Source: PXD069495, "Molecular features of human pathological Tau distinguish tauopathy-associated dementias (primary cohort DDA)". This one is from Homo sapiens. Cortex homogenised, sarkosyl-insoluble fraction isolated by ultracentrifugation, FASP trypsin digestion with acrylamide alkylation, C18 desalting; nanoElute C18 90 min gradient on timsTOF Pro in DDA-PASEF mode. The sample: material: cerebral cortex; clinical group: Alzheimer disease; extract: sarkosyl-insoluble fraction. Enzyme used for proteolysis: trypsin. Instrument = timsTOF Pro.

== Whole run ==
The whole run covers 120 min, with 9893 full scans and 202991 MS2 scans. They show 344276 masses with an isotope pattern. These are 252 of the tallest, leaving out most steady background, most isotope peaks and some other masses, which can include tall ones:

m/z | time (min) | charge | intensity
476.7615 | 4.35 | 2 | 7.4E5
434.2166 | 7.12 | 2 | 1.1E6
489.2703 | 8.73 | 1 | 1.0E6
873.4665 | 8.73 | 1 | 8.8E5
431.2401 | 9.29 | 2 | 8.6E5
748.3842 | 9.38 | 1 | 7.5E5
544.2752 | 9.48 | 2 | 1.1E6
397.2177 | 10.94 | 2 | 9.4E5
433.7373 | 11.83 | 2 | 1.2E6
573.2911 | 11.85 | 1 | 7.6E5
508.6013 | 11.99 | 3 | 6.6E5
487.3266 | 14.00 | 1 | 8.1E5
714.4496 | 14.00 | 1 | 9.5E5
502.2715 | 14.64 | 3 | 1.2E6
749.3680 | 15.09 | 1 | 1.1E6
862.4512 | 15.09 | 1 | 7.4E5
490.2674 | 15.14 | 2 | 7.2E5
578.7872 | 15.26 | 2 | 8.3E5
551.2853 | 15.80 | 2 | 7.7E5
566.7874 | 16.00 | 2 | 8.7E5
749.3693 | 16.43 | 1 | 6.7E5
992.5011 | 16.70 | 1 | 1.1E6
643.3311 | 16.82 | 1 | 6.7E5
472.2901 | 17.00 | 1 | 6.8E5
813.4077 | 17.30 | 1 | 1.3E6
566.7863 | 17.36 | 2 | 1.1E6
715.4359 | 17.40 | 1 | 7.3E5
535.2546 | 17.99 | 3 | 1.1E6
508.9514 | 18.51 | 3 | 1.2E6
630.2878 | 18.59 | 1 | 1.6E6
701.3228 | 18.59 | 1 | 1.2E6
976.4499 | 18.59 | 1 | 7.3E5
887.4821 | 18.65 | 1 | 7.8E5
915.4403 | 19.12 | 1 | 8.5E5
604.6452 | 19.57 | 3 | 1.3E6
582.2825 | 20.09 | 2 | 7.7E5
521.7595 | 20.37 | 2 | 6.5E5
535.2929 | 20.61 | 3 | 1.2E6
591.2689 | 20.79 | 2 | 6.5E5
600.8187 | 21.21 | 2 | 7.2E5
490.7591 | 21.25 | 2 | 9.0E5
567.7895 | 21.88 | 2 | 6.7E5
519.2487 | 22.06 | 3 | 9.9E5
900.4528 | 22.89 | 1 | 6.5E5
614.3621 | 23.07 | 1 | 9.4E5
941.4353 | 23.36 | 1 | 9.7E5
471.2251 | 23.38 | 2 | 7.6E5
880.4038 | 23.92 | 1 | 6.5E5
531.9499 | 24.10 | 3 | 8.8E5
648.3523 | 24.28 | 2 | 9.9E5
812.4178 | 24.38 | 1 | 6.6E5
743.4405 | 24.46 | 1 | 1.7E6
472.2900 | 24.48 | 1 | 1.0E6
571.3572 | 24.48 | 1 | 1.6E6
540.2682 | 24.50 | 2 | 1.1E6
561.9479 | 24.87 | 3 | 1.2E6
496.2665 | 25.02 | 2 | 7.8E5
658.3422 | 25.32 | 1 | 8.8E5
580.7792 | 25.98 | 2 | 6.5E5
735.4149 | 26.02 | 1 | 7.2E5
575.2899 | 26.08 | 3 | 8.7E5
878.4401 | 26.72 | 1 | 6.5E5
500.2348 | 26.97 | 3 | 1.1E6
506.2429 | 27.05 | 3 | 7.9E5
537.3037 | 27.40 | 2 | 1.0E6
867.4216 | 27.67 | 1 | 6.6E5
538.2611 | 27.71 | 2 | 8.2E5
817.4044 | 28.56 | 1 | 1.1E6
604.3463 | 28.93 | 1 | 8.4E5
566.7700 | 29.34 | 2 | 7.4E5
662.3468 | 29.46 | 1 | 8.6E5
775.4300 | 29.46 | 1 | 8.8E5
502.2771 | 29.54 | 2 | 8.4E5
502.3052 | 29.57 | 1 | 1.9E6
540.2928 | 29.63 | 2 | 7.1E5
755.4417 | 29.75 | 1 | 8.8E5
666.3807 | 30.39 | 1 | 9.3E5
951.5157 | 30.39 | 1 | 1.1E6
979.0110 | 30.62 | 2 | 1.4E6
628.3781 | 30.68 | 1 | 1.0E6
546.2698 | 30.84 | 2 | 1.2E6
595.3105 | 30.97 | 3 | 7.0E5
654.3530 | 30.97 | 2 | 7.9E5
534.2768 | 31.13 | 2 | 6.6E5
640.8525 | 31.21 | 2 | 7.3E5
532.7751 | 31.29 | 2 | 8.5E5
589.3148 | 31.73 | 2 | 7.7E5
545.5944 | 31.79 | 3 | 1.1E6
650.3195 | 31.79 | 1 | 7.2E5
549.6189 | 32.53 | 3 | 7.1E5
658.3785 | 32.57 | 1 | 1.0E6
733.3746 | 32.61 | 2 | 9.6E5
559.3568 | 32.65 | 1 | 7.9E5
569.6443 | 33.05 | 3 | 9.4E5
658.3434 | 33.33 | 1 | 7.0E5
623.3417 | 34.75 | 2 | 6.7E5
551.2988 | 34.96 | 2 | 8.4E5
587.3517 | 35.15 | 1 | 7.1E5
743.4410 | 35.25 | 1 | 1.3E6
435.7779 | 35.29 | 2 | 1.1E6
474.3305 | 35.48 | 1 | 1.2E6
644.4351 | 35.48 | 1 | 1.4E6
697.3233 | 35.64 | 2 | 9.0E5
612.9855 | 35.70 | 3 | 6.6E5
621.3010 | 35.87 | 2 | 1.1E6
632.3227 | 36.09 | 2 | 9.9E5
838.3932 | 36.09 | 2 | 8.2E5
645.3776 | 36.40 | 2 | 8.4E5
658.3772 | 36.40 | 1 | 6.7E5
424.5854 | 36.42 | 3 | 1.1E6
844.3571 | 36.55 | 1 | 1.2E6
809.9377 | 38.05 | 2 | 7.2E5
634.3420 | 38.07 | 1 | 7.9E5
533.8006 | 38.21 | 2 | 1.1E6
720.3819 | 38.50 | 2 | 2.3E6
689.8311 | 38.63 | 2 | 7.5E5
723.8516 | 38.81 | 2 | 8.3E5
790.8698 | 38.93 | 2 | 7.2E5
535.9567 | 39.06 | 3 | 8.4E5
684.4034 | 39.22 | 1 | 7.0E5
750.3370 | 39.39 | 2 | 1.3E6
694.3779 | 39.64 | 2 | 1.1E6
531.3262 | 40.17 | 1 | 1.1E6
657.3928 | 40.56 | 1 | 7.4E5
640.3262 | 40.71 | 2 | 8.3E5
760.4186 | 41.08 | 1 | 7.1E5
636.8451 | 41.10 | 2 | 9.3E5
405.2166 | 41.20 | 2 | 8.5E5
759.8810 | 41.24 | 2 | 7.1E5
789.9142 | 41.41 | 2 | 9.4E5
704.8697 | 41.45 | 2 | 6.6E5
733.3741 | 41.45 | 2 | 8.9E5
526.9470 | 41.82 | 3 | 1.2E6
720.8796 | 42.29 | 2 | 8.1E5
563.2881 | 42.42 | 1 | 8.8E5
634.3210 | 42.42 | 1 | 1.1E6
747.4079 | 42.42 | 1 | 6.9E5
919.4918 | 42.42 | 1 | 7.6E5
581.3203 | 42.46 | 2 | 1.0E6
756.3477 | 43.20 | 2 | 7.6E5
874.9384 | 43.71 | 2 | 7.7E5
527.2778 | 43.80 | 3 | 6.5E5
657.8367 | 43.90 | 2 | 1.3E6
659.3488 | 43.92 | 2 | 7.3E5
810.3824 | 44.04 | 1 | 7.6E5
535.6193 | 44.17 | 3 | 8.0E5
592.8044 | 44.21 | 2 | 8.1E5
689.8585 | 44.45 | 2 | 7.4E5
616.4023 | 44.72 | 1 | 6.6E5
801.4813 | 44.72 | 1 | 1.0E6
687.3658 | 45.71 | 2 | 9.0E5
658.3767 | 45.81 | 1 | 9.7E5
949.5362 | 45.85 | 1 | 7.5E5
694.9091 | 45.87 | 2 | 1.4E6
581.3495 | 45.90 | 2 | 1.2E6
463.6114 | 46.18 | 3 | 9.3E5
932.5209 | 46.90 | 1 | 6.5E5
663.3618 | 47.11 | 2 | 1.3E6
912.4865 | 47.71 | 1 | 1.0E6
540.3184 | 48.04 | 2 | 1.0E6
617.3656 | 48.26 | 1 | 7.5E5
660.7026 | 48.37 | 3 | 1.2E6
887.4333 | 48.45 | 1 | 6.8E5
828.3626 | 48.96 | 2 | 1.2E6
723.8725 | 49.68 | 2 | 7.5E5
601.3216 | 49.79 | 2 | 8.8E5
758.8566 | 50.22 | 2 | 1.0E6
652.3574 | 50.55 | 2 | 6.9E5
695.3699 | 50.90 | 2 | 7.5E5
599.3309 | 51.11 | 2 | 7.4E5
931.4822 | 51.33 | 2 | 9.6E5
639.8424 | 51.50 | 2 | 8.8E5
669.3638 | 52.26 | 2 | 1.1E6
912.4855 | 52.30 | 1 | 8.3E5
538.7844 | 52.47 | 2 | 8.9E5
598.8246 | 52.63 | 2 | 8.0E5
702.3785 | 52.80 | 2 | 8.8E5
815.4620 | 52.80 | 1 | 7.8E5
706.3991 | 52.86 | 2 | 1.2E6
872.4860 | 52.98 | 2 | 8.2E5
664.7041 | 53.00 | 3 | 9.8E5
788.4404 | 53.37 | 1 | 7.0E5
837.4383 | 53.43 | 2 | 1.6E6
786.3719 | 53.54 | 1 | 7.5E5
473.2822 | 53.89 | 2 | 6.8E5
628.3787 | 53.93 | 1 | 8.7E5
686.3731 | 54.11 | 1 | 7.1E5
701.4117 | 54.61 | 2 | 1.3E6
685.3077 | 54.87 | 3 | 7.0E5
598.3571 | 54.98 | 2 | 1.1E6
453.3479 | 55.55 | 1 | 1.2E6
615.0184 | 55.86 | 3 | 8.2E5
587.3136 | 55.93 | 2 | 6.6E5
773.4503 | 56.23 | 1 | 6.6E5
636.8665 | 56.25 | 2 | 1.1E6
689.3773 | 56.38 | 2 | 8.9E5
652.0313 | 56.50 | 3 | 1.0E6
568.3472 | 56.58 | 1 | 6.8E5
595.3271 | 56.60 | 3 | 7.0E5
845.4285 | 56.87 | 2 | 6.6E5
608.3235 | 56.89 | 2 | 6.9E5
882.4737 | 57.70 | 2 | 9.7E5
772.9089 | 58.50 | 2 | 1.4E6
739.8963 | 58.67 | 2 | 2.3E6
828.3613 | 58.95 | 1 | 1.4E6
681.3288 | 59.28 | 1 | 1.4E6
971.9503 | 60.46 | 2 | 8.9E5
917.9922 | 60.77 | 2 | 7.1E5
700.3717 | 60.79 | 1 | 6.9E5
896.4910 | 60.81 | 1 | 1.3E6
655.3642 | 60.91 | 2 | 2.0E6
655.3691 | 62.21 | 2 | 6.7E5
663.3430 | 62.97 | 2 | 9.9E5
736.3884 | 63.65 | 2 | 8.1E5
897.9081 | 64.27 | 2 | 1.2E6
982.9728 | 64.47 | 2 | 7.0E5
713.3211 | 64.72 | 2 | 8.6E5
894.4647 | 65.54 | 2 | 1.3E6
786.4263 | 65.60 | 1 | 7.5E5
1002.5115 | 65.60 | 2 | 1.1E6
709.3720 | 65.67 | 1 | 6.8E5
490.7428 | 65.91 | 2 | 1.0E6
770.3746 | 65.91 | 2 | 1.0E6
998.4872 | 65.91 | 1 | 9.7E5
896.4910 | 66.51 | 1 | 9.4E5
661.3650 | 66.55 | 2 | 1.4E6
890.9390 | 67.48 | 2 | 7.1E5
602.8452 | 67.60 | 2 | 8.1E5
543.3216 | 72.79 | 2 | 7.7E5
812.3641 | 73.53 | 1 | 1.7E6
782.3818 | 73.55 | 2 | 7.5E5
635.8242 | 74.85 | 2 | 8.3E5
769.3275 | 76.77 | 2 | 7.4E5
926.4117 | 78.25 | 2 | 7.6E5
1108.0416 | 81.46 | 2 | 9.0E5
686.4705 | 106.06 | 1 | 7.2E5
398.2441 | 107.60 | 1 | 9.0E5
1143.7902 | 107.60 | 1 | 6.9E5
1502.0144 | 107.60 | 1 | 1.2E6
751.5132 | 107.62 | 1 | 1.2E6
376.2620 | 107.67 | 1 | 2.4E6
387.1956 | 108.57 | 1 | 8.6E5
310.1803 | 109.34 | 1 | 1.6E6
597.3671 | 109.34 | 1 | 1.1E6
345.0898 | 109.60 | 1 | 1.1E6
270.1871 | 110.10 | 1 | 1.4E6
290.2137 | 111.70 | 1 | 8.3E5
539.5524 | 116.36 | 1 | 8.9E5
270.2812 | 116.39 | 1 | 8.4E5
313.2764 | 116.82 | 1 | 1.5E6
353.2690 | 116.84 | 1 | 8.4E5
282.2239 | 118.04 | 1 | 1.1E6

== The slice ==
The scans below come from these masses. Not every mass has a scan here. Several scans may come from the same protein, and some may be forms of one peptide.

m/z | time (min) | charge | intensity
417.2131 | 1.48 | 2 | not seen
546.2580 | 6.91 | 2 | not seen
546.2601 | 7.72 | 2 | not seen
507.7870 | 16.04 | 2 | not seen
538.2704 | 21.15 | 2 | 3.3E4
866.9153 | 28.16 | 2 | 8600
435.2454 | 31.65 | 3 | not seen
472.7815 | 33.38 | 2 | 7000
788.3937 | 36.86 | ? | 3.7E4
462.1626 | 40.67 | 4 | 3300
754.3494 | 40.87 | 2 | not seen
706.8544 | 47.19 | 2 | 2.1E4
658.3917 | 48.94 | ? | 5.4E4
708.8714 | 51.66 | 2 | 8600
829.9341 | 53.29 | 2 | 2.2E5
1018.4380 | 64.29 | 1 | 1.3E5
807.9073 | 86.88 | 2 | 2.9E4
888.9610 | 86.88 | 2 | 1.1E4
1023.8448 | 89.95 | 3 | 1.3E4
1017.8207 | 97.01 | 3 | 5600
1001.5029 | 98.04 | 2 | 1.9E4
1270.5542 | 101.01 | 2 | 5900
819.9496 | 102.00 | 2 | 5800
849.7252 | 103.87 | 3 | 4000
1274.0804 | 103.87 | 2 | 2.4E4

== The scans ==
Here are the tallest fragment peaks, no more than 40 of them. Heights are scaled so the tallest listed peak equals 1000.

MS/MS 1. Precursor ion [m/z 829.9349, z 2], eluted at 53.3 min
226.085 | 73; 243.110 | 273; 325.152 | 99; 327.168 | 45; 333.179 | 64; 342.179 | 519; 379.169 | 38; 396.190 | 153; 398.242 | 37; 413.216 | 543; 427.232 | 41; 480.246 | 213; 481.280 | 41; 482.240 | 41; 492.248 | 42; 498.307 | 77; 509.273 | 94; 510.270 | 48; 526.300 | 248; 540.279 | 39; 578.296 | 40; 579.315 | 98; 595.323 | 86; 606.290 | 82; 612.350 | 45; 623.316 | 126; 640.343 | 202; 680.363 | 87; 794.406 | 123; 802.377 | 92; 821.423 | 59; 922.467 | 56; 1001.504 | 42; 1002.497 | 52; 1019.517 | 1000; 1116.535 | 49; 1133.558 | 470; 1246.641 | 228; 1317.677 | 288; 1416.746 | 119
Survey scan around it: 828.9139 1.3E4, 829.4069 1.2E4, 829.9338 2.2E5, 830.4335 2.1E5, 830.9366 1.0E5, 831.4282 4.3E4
Peak assignments:
333.179	y3
480.246	y4
579.315	y5
680.363	y6
794.406	y7
922.467	y8
1019.517	y9
510.270	y9(2+)
1133.558	y10
1246.641	y11
1317.677	y12
1416.746	y13
243.110	b2
342.179	b3
413.216	b4
526.300	b5
640.343	b6
1001.504	y9-18
1002.497	y9-17
1116.535	y10-17
226.085	b2-17
325.152	b3-17
396.190	b4-17
509.273	b5-17
623.316	b6-17
498.307	a5
612.350	a6
821.423	parent-17(2+)
398.242	int(VALN)
540.279	int(PQNTV)
Proposed peptide: NQVALNPQNTVFDAK, 99%
Source protein: Heat shock 70 kDa protein 1A (HSPA1A, P0DMV8)

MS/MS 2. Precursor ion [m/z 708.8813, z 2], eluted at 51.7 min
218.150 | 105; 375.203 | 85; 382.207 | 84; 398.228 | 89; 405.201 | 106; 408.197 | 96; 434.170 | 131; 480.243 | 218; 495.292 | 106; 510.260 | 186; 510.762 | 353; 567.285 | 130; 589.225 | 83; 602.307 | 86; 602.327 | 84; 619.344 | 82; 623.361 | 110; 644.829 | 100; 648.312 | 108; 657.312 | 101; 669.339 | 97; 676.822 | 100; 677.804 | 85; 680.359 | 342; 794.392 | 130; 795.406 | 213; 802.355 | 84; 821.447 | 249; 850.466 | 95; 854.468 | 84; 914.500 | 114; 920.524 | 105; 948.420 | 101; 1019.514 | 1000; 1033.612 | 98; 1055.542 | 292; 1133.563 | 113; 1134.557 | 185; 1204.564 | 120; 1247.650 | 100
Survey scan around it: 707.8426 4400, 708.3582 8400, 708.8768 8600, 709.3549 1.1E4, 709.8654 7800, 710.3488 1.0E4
Compared with scan 1, this peptide measures about 242.11 Da lighter. Shared peaks include that scan's y4, y6, y7, y9, y9(2+) and y10.
Peak assignments:
218.150	y2
480.243	y4
680.359	y6
794.392	y7
1019.514	y9
510.260	y9(2+)
1133.563	y10
567.285	y10(2+)
495.292	b5
623.361	b6
Proposed peptide: VALNPQNTVFDAK, 99%
Source protein: Heat shock 70 kDa protein 1A (HSPA1A, P0DMV8)

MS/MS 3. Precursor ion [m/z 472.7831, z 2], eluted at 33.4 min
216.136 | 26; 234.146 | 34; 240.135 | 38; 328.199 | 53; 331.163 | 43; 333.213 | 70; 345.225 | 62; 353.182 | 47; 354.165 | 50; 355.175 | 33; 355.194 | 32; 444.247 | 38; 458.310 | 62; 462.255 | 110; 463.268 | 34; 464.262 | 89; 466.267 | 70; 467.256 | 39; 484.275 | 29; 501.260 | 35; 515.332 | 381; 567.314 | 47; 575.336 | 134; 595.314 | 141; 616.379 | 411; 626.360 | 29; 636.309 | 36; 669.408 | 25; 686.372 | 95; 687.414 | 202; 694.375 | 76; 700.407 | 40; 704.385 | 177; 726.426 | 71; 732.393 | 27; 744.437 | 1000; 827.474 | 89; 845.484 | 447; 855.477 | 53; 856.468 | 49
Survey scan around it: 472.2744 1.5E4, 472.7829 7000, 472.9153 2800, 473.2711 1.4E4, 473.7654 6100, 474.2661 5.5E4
Peak assignments:
345.225	y3
458.310	y4
515.332	y5
616.379	y6
687.414	y7
744.437	y8
845.484	y9
328.199	y3-17
669.408	y7-18
726.426	y8-18
827.474	y9-18
240.135	b3-18
464.262	parent-17(2+)
331.163	int(TGAT)
Proposed peptide: VTGATGLLGR, 99%
Source protein: Methionine adenosyltransferase 2 subunit beta (MAT2B, Q9NZL9)

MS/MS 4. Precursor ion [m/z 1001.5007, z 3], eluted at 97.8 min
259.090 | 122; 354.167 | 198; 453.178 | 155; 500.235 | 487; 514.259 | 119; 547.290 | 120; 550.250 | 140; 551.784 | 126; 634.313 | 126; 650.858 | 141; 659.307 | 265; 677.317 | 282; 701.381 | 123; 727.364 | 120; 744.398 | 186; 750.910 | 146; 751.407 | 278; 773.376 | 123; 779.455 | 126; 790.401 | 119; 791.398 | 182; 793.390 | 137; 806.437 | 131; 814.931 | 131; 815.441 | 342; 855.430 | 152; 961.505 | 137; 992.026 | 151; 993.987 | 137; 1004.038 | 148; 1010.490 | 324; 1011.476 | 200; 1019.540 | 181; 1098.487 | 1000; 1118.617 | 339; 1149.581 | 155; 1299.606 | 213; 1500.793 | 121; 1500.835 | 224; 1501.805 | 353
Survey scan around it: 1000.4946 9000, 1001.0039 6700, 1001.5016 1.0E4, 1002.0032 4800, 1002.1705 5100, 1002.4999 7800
Peak assignments:
1098.487	y9
791.398	y14(2+)
514.259	b5
677.317	b6
790.401	b7
1010.490	b9
659.307	b6-18
Proposed peptide: EIAEAYLGYPVTNAVITVPAYFNDSQR[Deamidated], 50%; or EIAEAYLGYPVTNAVITVPAYFN[Deamidated]DSQR, 5%; or something else, 45%
Positional isomers that this scan does not fully resolve.
Source protein: Heat shock 70 kDa protein 1A (HSPA1A, P0DMV8), if the peptide is right

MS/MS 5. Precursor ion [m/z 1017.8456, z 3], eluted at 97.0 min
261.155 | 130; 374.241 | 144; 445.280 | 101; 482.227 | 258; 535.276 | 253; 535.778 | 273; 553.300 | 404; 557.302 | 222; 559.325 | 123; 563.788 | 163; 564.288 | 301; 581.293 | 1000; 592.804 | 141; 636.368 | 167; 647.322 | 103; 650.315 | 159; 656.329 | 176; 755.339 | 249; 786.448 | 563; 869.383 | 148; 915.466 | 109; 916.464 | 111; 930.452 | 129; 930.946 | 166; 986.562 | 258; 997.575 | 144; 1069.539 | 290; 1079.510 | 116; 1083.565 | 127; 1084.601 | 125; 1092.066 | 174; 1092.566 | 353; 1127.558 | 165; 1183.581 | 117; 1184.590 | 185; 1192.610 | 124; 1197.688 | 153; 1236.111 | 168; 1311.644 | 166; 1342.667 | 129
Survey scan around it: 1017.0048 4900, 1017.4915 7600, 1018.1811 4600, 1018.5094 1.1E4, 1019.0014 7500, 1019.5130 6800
Peak assignments:
557.302	y6
915.466	y10
1069.539	y12
535.276	y12(2+)
563.788	y13(2+)
1183.581	y14
1311.644	y16
656.329	y16(2+)
930.452	y21(2+)
1092.066	y24(2+)
1236.111	y26(2+)
482.227	b4
581.293	b5
755.339	b6
869.383	b7
1079.510	b9
1192.610	b10
1083.565	y24-17(2+)
553.300	a5
535.778	y12(2+)+i
916.464	y10+i
930.946	y21(2+)+i
1092.566	y24(2+)+i
Proposed peptide: [Glu->pyro-Glu]-ELEQVC[Propionamide]NPIISGLYQGAGGPGPGGFGAQGPK, 40%; or something else, 60%
Source protein: Heat shock 70 kDa protein 1A (HSPA1A, P0DMV8), if the peptide is right

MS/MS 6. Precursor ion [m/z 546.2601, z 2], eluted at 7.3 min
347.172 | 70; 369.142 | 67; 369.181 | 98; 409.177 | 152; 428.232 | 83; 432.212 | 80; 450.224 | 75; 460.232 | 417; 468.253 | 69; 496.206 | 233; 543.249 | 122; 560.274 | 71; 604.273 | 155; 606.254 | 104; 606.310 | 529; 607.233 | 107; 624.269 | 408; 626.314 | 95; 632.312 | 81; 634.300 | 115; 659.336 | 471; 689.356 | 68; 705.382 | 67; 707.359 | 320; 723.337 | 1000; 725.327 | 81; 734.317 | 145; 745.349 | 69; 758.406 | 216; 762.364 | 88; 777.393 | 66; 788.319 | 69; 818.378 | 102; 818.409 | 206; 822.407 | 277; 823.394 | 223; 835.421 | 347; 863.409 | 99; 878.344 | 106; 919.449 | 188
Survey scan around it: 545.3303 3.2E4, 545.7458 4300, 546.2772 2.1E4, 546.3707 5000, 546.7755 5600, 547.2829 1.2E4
Peak assignments:
409.177	y3
496.206	y4
624.269	y5
723.337	y6
822.407	y7
919.449	y8
460.232	y8(2+)
369.181	b4
468.253	b5
432.212	y4-64
560.274	y5-64
606.254	y5-18
607.233	y5-17
659.336	y6-64
758.406	y7-64
428.232	y8-64(2+)
626.314	int(PVVQSD)
Proposed peptide: GDPVVQSDM[Oxidation]K, 99%
Source protein: Heat shock 70 kDa protein 1A (HSPA1A, P0DMV8)

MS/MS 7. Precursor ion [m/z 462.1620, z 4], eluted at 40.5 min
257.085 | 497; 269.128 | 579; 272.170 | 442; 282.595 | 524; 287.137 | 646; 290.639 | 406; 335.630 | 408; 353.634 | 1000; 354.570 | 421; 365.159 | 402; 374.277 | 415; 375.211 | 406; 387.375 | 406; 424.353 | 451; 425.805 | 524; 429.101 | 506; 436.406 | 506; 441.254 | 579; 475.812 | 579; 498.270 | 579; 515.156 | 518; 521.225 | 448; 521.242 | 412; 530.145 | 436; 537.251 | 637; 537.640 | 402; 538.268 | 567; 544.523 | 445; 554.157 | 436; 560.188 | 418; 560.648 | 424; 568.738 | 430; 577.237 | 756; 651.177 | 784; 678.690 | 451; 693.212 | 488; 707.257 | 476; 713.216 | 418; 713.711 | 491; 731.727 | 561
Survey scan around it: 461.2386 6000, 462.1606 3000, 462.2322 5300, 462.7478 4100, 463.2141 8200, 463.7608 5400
Peak assignments: no ion series assigned
Proposed peptide: unassigned

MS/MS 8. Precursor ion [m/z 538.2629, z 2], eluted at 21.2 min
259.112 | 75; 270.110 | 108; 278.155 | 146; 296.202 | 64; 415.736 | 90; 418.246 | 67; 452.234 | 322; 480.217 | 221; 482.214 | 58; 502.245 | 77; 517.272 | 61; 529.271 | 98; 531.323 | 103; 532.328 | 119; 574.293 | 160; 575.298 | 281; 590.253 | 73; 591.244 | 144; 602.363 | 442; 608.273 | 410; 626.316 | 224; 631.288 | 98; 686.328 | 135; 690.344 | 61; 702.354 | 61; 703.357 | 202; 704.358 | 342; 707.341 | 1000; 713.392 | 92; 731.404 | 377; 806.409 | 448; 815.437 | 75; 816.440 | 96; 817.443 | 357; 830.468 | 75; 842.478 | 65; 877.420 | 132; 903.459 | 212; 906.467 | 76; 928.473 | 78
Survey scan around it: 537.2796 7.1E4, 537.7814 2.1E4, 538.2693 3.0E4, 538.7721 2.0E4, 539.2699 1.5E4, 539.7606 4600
Against scan 6, the neutral mass is about 15.99 Da lighter. Moved by the same mass: that scan's y4 to 480.217, y5 to 608.273, y6 to 707.341, y7 to 806.409, y8 to 903.459.
Peak assignments:
278.155	y2
480.217	y4
608.273	y5
707.341	y6
806.409	y7
903.459	y8
452.234	y8(2+)
270.110	b3
591.244	y5-17
626.316	int(PVVQSD)
Proposed peptide: GDPVVQSDMK, 99%
Source protein: Heat shock 70 kDa protein 1A (HSPA1A, P0DMV8)

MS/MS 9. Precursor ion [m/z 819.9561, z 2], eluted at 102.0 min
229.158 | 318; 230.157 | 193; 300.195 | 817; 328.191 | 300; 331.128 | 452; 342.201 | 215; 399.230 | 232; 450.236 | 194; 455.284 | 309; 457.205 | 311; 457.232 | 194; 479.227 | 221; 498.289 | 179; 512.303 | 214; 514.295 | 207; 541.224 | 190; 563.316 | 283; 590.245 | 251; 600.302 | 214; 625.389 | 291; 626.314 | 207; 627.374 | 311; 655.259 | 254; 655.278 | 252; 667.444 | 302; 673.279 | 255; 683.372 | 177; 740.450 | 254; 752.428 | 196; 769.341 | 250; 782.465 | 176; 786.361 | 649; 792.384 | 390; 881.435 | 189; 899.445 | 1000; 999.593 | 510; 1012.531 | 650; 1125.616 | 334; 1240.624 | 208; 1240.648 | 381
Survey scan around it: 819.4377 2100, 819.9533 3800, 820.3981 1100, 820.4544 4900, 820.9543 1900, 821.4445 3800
Peak assignments:
229.158	y2
300.195	y3
514.295	y5
627.374	y6
740.450	y7
331.128	b3
673.279	b6
786.361	b7
899.445	b8
1012.531	b9
1125.616	b10
1240.648	b11
541.224	b5-17
655.259	b6-18
769.341	b7-17
881.435	b8-18
342.201	int(DLL)
455.284	int(DLLL)
457.205	int(NVQD)
Proposed peptide: SENVQDLLLLDVAPL, 99%
Source protein: Heat shock 70 kDa protein 1A (HSPA1A, P0DMV8)

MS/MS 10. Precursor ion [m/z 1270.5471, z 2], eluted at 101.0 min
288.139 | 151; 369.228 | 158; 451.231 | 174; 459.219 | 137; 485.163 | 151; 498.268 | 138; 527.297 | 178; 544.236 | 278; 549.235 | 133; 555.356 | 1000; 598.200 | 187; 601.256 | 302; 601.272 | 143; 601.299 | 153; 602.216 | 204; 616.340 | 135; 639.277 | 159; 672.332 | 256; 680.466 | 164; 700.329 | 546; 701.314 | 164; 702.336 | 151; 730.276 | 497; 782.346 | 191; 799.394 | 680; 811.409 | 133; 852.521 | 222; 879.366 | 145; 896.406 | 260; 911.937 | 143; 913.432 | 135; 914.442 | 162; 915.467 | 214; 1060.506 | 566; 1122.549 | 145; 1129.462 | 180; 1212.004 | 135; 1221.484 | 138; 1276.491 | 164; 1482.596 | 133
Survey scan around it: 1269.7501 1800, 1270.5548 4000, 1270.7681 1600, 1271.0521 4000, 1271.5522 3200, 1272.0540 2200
Peak assignments:
602.216	y5
730.276	y6
544.236	b5
601.256	b6
700.329	b7
799.394	b8
913.432	b9
1060.506	b10
896.406	b9-17
672.332	a7
Proposed peptide: DTAQQGVVNFPYDDFIQC[Trioxidation]VM[Oxidation]SV, 40%; or something else, 60%
Source protein: Sorcin (SRI, P30626), if the peptide is right

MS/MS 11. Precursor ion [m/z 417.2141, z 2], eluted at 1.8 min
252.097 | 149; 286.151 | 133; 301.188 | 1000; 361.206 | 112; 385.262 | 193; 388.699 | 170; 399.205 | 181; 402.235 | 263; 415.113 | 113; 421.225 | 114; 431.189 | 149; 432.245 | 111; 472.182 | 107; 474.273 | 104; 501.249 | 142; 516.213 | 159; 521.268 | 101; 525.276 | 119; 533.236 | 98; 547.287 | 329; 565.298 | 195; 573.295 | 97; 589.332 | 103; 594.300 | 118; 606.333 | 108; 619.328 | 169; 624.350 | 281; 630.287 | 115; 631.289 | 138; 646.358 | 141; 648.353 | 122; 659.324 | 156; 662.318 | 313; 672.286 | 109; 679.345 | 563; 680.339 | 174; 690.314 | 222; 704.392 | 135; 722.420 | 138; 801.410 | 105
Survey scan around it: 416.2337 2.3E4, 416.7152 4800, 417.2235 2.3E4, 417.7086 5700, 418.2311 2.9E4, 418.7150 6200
Peak assignments:
301.188	y3
402.235	y4
565.298	y5
679.345	y6
388.699	y7(2+)
533.236	b5
630.287	b6
547.287	y5-18
662.318	y6-17
252.097	b3-17
516.213	b5-17
Proposed peptide: GPNYTPGK, 99%
Source protein: Elongation factor 2 (EEF2, P13639)

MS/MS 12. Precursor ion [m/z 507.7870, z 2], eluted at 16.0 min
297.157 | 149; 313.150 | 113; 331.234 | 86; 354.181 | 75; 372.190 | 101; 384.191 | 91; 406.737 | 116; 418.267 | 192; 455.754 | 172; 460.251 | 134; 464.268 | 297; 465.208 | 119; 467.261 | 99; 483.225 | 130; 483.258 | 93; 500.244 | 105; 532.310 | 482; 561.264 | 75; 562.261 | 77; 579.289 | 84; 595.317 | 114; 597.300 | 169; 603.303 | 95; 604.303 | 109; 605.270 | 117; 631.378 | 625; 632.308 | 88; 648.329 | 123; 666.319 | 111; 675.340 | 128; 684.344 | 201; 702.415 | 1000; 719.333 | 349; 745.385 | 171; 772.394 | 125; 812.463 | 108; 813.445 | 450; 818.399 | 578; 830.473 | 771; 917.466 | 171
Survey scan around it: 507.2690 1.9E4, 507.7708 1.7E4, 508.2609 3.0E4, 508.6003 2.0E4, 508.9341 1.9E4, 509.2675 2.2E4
Peak assignments:
331.234	y3
418.267	y4
532.310	y5
631.378	y6
702.415	y7
830.473	y8
464.268	y9(2+)
313.150	b3
384.191	b4
483.258	b5
597.300	b6
812.463	y8-18
813.445	y8-17
406.737	y8-18(2+)
455.754	y9-17(2+)
579.289	b6-18
666.319	b7-18
297.157	int(PQA)
372.190	int(AVNS)
Proposed peptide: SPQAVNSIAK, 99%
Source protein: Sorcin (SRI, P30626)

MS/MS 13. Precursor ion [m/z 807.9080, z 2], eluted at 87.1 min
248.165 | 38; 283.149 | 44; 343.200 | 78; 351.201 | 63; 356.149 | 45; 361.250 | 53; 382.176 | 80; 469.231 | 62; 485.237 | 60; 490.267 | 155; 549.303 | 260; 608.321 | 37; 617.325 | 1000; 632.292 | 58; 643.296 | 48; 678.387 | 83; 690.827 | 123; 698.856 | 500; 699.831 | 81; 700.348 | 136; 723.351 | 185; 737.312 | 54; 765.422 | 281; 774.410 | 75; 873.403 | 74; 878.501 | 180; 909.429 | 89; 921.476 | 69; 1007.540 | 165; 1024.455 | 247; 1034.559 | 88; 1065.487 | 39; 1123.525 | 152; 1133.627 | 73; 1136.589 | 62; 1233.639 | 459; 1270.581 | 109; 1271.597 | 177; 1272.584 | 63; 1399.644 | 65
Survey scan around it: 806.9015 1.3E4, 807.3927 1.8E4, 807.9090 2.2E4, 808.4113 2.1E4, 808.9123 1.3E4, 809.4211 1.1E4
Peak assignments:
248.165	y2
361.250	y3
678.387	y6
765.422	y7
878.501	y8
1007.540	y9
1136.589	y10
1233.639	y11
617.325	y11(2+)
698.856	y12(2+)
382.176	b3
737.312	b6
1024.455	b9
608.321	y11-18(2+)
469.231	int(PEEI)
643.296	int(PEEISS)
Proposed peptide: AFYPEEISSMVLTK, 99%
Source protein: Heat shock 70 kDa protein 1A (HSPA1A, P0DMV8) (or a close relative)
Likely interfering peptide: TIQFVDWC[Propionamide]PTGFK (2+, m/z 806.90): b3 343.200, y3 351.201, b4 490.267, y5 549.303, y6 723.351, y7 909.429, y9 1123.525

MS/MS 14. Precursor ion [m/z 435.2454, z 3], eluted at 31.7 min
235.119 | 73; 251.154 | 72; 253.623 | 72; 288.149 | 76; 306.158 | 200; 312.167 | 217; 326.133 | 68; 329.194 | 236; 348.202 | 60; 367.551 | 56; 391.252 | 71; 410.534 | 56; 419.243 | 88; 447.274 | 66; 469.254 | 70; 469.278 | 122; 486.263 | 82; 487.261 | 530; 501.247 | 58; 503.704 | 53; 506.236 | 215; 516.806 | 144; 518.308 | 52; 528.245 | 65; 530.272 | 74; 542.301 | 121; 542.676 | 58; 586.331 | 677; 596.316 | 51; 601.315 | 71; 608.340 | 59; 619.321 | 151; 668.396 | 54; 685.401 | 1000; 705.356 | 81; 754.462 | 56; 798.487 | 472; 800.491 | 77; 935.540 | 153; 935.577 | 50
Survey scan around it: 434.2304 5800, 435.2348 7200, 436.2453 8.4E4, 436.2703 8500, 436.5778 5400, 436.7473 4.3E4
Peak assignments:
329.194	y3
487.261	y5
586.331	y6
685.401	y7
798.487	y8
935.540	y9
516.806	y10(2+)
506.236	b5
253.623	b5(2+)
619.321	b6
312.167	y3-17
469.254	y5-18
601.315	b6-18
235.119	int(PH)
306.158	int(APH)
348.202	int(PHI)
419.243	int(APHI)
447.274	int(PHIV)
Proposed peptide: AEAPHIVVGTPGR, 99%
Source protein: Eukaryotic initiation factor 4A-II (EIF4A2, Q14240)

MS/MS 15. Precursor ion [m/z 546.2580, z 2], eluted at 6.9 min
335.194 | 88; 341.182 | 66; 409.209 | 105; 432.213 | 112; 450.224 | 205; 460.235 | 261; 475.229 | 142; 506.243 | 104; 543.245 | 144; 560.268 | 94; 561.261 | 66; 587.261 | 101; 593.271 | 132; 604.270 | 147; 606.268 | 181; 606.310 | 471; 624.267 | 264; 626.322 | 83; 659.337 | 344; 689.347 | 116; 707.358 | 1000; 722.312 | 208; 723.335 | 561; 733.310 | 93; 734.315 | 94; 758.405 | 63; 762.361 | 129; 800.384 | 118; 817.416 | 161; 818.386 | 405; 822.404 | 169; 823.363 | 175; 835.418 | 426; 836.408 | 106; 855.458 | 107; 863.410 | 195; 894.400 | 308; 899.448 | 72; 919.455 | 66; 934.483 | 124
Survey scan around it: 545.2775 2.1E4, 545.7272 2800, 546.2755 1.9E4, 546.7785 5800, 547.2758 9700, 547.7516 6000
The same precursor as scan 6 and at about the same time. The peaks in common include that scan's y5, y6, y7, y8 and y8(2+).
Peak assignments:
624.267	y5
723.335	y6
822.404	y7
919.455	y8
460.235	y8(2+)
432.213	y4-64
560.268	y5-64
659.337	y6-64
758.405	y7-64
855.458	y8-64
Proposed peptide: GDPVVQSDM[Oxidation]K, 85%; or something else, 15%
Source protein: Heat shock 70 kDa protein 1A (HSPA1A, P0DMV8)

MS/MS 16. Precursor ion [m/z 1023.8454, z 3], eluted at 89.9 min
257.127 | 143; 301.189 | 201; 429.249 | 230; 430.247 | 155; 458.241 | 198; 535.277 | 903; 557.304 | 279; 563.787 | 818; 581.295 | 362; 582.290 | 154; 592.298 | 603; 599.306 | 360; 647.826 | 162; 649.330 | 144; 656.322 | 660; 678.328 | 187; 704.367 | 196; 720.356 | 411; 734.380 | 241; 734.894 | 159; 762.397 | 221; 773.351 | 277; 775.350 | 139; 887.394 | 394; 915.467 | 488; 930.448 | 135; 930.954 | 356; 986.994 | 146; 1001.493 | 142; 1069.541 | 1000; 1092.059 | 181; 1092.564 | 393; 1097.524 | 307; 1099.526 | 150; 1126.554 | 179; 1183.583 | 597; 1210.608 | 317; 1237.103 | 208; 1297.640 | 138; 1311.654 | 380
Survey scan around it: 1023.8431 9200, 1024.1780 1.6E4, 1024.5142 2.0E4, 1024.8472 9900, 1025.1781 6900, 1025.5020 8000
Peak assignments:
301.189	y3
429.249	y4
557.304	y6
704.367	y7
915.467	y10
458.241	y10(2+)
1069.541	y12
535.277	y12(2+)
1126.554	y13
563.787	y13(2+)
1183.583	y14
592.298	y14(2+)
1311.654	y16
656.322	y16(2+)
720.356	y17(2+)
930.448	y21(2+)
986.994	y22(2+)
1092.059	y24(2+)
599.306	b5
773.351	b6
887.394	b7
1097.524	b9
1210.608	b10
1297.640	b11
581.295	b5-18
257.127	int(QGA)
1092.564	y24(2+)+i
Proposed peptide: ELEQVC[Propionamide]NPIISGLYQGAGGPGPGGFGAQGPK, 99%
Source protein: Heat shock 70 kDa protein 1A (HSPA1A, P0DMV8)

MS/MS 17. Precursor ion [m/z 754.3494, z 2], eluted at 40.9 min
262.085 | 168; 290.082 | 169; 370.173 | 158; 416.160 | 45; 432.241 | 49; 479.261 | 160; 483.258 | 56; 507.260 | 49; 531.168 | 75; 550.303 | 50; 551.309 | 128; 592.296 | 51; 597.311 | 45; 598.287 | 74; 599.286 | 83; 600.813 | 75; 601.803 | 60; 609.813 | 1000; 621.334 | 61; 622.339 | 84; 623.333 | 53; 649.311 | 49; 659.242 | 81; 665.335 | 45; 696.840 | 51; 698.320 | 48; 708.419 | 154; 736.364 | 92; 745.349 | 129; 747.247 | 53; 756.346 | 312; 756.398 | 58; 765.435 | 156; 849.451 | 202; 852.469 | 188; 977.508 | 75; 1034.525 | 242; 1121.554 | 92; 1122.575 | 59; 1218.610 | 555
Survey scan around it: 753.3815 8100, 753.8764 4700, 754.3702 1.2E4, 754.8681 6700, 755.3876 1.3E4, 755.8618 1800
Peak assignments:
479.261	y4
550.303	y5
621.334	y6
736.364	y7
849.451	y8
977.508	y9
1034.525	y10
1121.554	y11
1218.610	y12
609.813	y12(2+)
696.840	y13(2+)
290.082	b2
659.242	b6
600.813	y12-18(2+)
262.085	a2
745.349	parent-18(2+)
370.173	int(PSGQ)
416.160	int(C[Propionamide]PSG)
483.258	int(PSGQL)
598.287	int(PSGQLD)
Proposed peptide: DC[Propionamide]PSGQLDAAGFQK, 99%
Source protein: Neuronal calcium sensor 1 (NCS1, P62166)

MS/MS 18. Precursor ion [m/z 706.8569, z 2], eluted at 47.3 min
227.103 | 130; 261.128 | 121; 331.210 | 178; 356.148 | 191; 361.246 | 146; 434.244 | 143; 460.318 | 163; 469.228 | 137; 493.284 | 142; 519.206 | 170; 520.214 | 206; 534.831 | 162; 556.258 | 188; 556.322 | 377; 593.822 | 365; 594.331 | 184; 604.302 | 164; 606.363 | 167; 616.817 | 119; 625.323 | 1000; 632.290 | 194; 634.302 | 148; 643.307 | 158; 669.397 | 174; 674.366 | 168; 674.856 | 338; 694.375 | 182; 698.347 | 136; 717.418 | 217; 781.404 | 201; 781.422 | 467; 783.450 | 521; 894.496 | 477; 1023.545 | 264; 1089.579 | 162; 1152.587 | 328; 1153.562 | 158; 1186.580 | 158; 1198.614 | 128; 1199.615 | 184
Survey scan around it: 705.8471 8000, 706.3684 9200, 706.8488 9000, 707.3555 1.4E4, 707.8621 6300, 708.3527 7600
Peak assignments:
361.246	y3
460.318	y4
694.375	y6
781.404	y7
894.496	y8
1023.545	y9
1152.587	y10
625.323	y11(2+)
261.128	b2
519.206	b4
632.290	b5
717.418	y7-64
616.817	y11-17(2+)
604.302	a5
674.856	parent-64(2+)
698.347	parent-17(2+)
356.148	int(PEE)
469.228	int(PEEI)
Proposed peptide: YPEEISSM[Oxidation]VLTK, 99%
Source protein: Heat shock 70 kDa protein 1A (HSPA1A, P0DMV8) (or a close relative)

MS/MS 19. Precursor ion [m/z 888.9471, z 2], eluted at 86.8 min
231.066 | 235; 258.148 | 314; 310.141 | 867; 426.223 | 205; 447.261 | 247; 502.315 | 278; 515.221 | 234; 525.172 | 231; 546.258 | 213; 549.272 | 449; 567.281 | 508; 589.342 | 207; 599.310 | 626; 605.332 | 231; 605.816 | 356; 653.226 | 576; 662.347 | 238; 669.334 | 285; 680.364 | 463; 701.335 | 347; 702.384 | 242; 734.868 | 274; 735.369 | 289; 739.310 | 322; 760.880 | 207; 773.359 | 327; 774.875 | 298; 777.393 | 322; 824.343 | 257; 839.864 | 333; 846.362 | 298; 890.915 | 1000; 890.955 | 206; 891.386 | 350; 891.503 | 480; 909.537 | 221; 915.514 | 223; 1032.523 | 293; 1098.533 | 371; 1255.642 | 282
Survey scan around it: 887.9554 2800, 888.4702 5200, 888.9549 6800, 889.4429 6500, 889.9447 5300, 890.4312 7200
Peak assignments:
310.141	y2
567.281	y5
680.364	y6
599.310	b5
773.359	b6
549.272	y5-18
662.347	y6-18
258.148	int(ISG)
Proposed peptide: ELEQVC[Propionamide]NPIISGLYQ, 80%; or something else, 20%
Source protein: Heat shock 70 kDa protein 1A (HSPA1A, P0DMV8), if the peptide is right

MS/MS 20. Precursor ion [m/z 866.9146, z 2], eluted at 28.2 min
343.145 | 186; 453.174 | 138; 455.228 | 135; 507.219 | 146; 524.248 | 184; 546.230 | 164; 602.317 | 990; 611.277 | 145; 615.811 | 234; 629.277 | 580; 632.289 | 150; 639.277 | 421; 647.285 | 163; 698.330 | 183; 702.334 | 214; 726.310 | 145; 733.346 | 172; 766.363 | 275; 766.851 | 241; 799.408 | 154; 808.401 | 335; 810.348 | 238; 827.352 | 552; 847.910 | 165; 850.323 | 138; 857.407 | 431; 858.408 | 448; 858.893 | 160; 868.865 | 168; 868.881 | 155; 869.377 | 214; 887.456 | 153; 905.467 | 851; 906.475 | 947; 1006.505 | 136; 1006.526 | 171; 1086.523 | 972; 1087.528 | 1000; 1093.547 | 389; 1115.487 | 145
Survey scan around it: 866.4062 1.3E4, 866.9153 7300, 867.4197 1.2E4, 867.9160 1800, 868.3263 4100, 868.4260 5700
Peak assignments:
602.317	y5
733.346	y6
1086.523	y9
546.230	b5
647.285	b6
343.145	b3-18
629.277	b6-18
726.310	b7-18
455.228	int(TPQQ)
1087.528	y9+i
Proposed peptide: C[Propionamide]SVNATPQQMPQTEK, 90%
Source protein: Presequence protease, mitochondrial (PITRM1, Q5JRX3)

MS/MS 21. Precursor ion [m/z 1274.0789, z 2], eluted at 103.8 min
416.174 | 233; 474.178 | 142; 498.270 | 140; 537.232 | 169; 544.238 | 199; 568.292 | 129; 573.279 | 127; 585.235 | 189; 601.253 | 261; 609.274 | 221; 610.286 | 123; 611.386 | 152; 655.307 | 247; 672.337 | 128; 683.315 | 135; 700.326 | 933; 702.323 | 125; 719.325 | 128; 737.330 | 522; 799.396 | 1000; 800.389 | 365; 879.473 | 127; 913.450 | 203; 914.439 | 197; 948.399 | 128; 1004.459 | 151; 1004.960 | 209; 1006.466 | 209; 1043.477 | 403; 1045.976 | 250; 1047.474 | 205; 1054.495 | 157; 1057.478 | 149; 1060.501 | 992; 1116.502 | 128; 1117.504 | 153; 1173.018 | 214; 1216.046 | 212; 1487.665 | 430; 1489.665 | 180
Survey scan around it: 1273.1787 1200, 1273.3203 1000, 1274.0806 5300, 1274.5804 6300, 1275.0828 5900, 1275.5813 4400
Peak assignments:
609.274	y5
737.330	y6
1487.665	y12
416.174	b4
544.238	b5
601.253	b6
700.326	b7
799.396	b8
913.450	b9
1060.501	b10
719.325	y6-18
1043.477	b10-17
Proposed peptide: DTAQQGVVNFPYDDFIQC[Propionamide]VMSV, 90%
Source protein: Sorcin (SRI, P30626)

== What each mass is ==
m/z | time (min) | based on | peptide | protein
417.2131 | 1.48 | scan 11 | GPNYTPGK | EEF2
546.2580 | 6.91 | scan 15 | GDPVVQSDM[Oxidation]K | HSPA1A
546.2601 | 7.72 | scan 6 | GDPVVQSDM[Oxidation]K | HSPA1A
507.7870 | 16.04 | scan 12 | SPQAVNSIAK | SRI
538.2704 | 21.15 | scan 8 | GDPVVQSDMK | HSPA1A
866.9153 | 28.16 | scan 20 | C[Propionamide]SVNATPQQMPQTEK | PITRM1
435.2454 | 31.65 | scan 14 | AEAPHIVVGTPGR | EIF4A2
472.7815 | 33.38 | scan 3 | VTGATGLLGR | MAT2B
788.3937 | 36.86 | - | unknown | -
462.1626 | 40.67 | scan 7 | unknown | -
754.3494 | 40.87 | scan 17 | DC[Propionamide]PSGQLDAAGFQK | NCS1
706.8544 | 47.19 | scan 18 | YPEEISSM[Oxidation]VLTK | HSPA1A (or a close relative)
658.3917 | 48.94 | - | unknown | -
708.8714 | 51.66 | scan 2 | VALNPQNTVFDAK | HSPA1A
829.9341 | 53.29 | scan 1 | NQVALNPQNTVFDAK | HSPA1A
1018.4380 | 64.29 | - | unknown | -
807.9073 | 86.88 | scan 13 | AFYPEEISSMVLTK | HSPA1A (or a close relative)
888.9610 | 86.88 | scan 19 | ELEQVC[Propionamide]NPIISGLYQ (uncertain) | HSPA1A, if the peptide is right
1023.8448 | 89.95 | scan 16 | ELEQVC[Propionamide]NPIISGLYQGAGGPGPGGFGAQGPK | HSPA1A
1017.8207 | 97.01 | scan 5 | [Glu->pyro-Glu]-ELEQVC[Propionamide]NPIISGLYQGAGGPGPGGFGAQGPK (only a guess) | HSPA1A, if the peptide is right
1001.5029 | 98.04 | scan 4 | EIAEAYLGYPVTNAVITVPAYFNDSQR[Deamidated] (uncertain) | HSPA1A, if the peptide is right
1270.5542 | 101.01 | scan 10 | DTAQQGVVNFPYDDFIQC[Trioxidation]VM[Oxidation]SV (only a guess) | SRI, if the peptide is right
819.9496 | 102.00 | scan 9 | SENVQDLLLLDVAPL | HSPA1A
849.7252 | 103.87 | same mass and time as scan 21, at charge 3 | DTAQQGVVNFPYDDFIQC[Propionamide]VMSV | SRI
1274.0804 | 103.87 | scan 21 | DTAQQGVVNFPYDDFIQC[Propionamide]VMSV | SRI

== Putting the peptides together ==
- Scans 1, 2, 6, 8, 9, 13, 15, 16 and 18: 7 peptides of Heat shock 70 kDa protein 1A (HSPA1A, P0DMV8). These scans cover residues 57-71, 79-88, 113-126, 385-399 and 598-628 of its 641 residues. 2 of the peptides could also come from a close relative. Scans 4, 5 and 19 may belong here too.
- Scans 12 and 21: 2 peptides of Sorcin (SRI, P30626). These scans cover residues 137-146 and 177-198 of its 198 residues. Scan 10 may belong here too.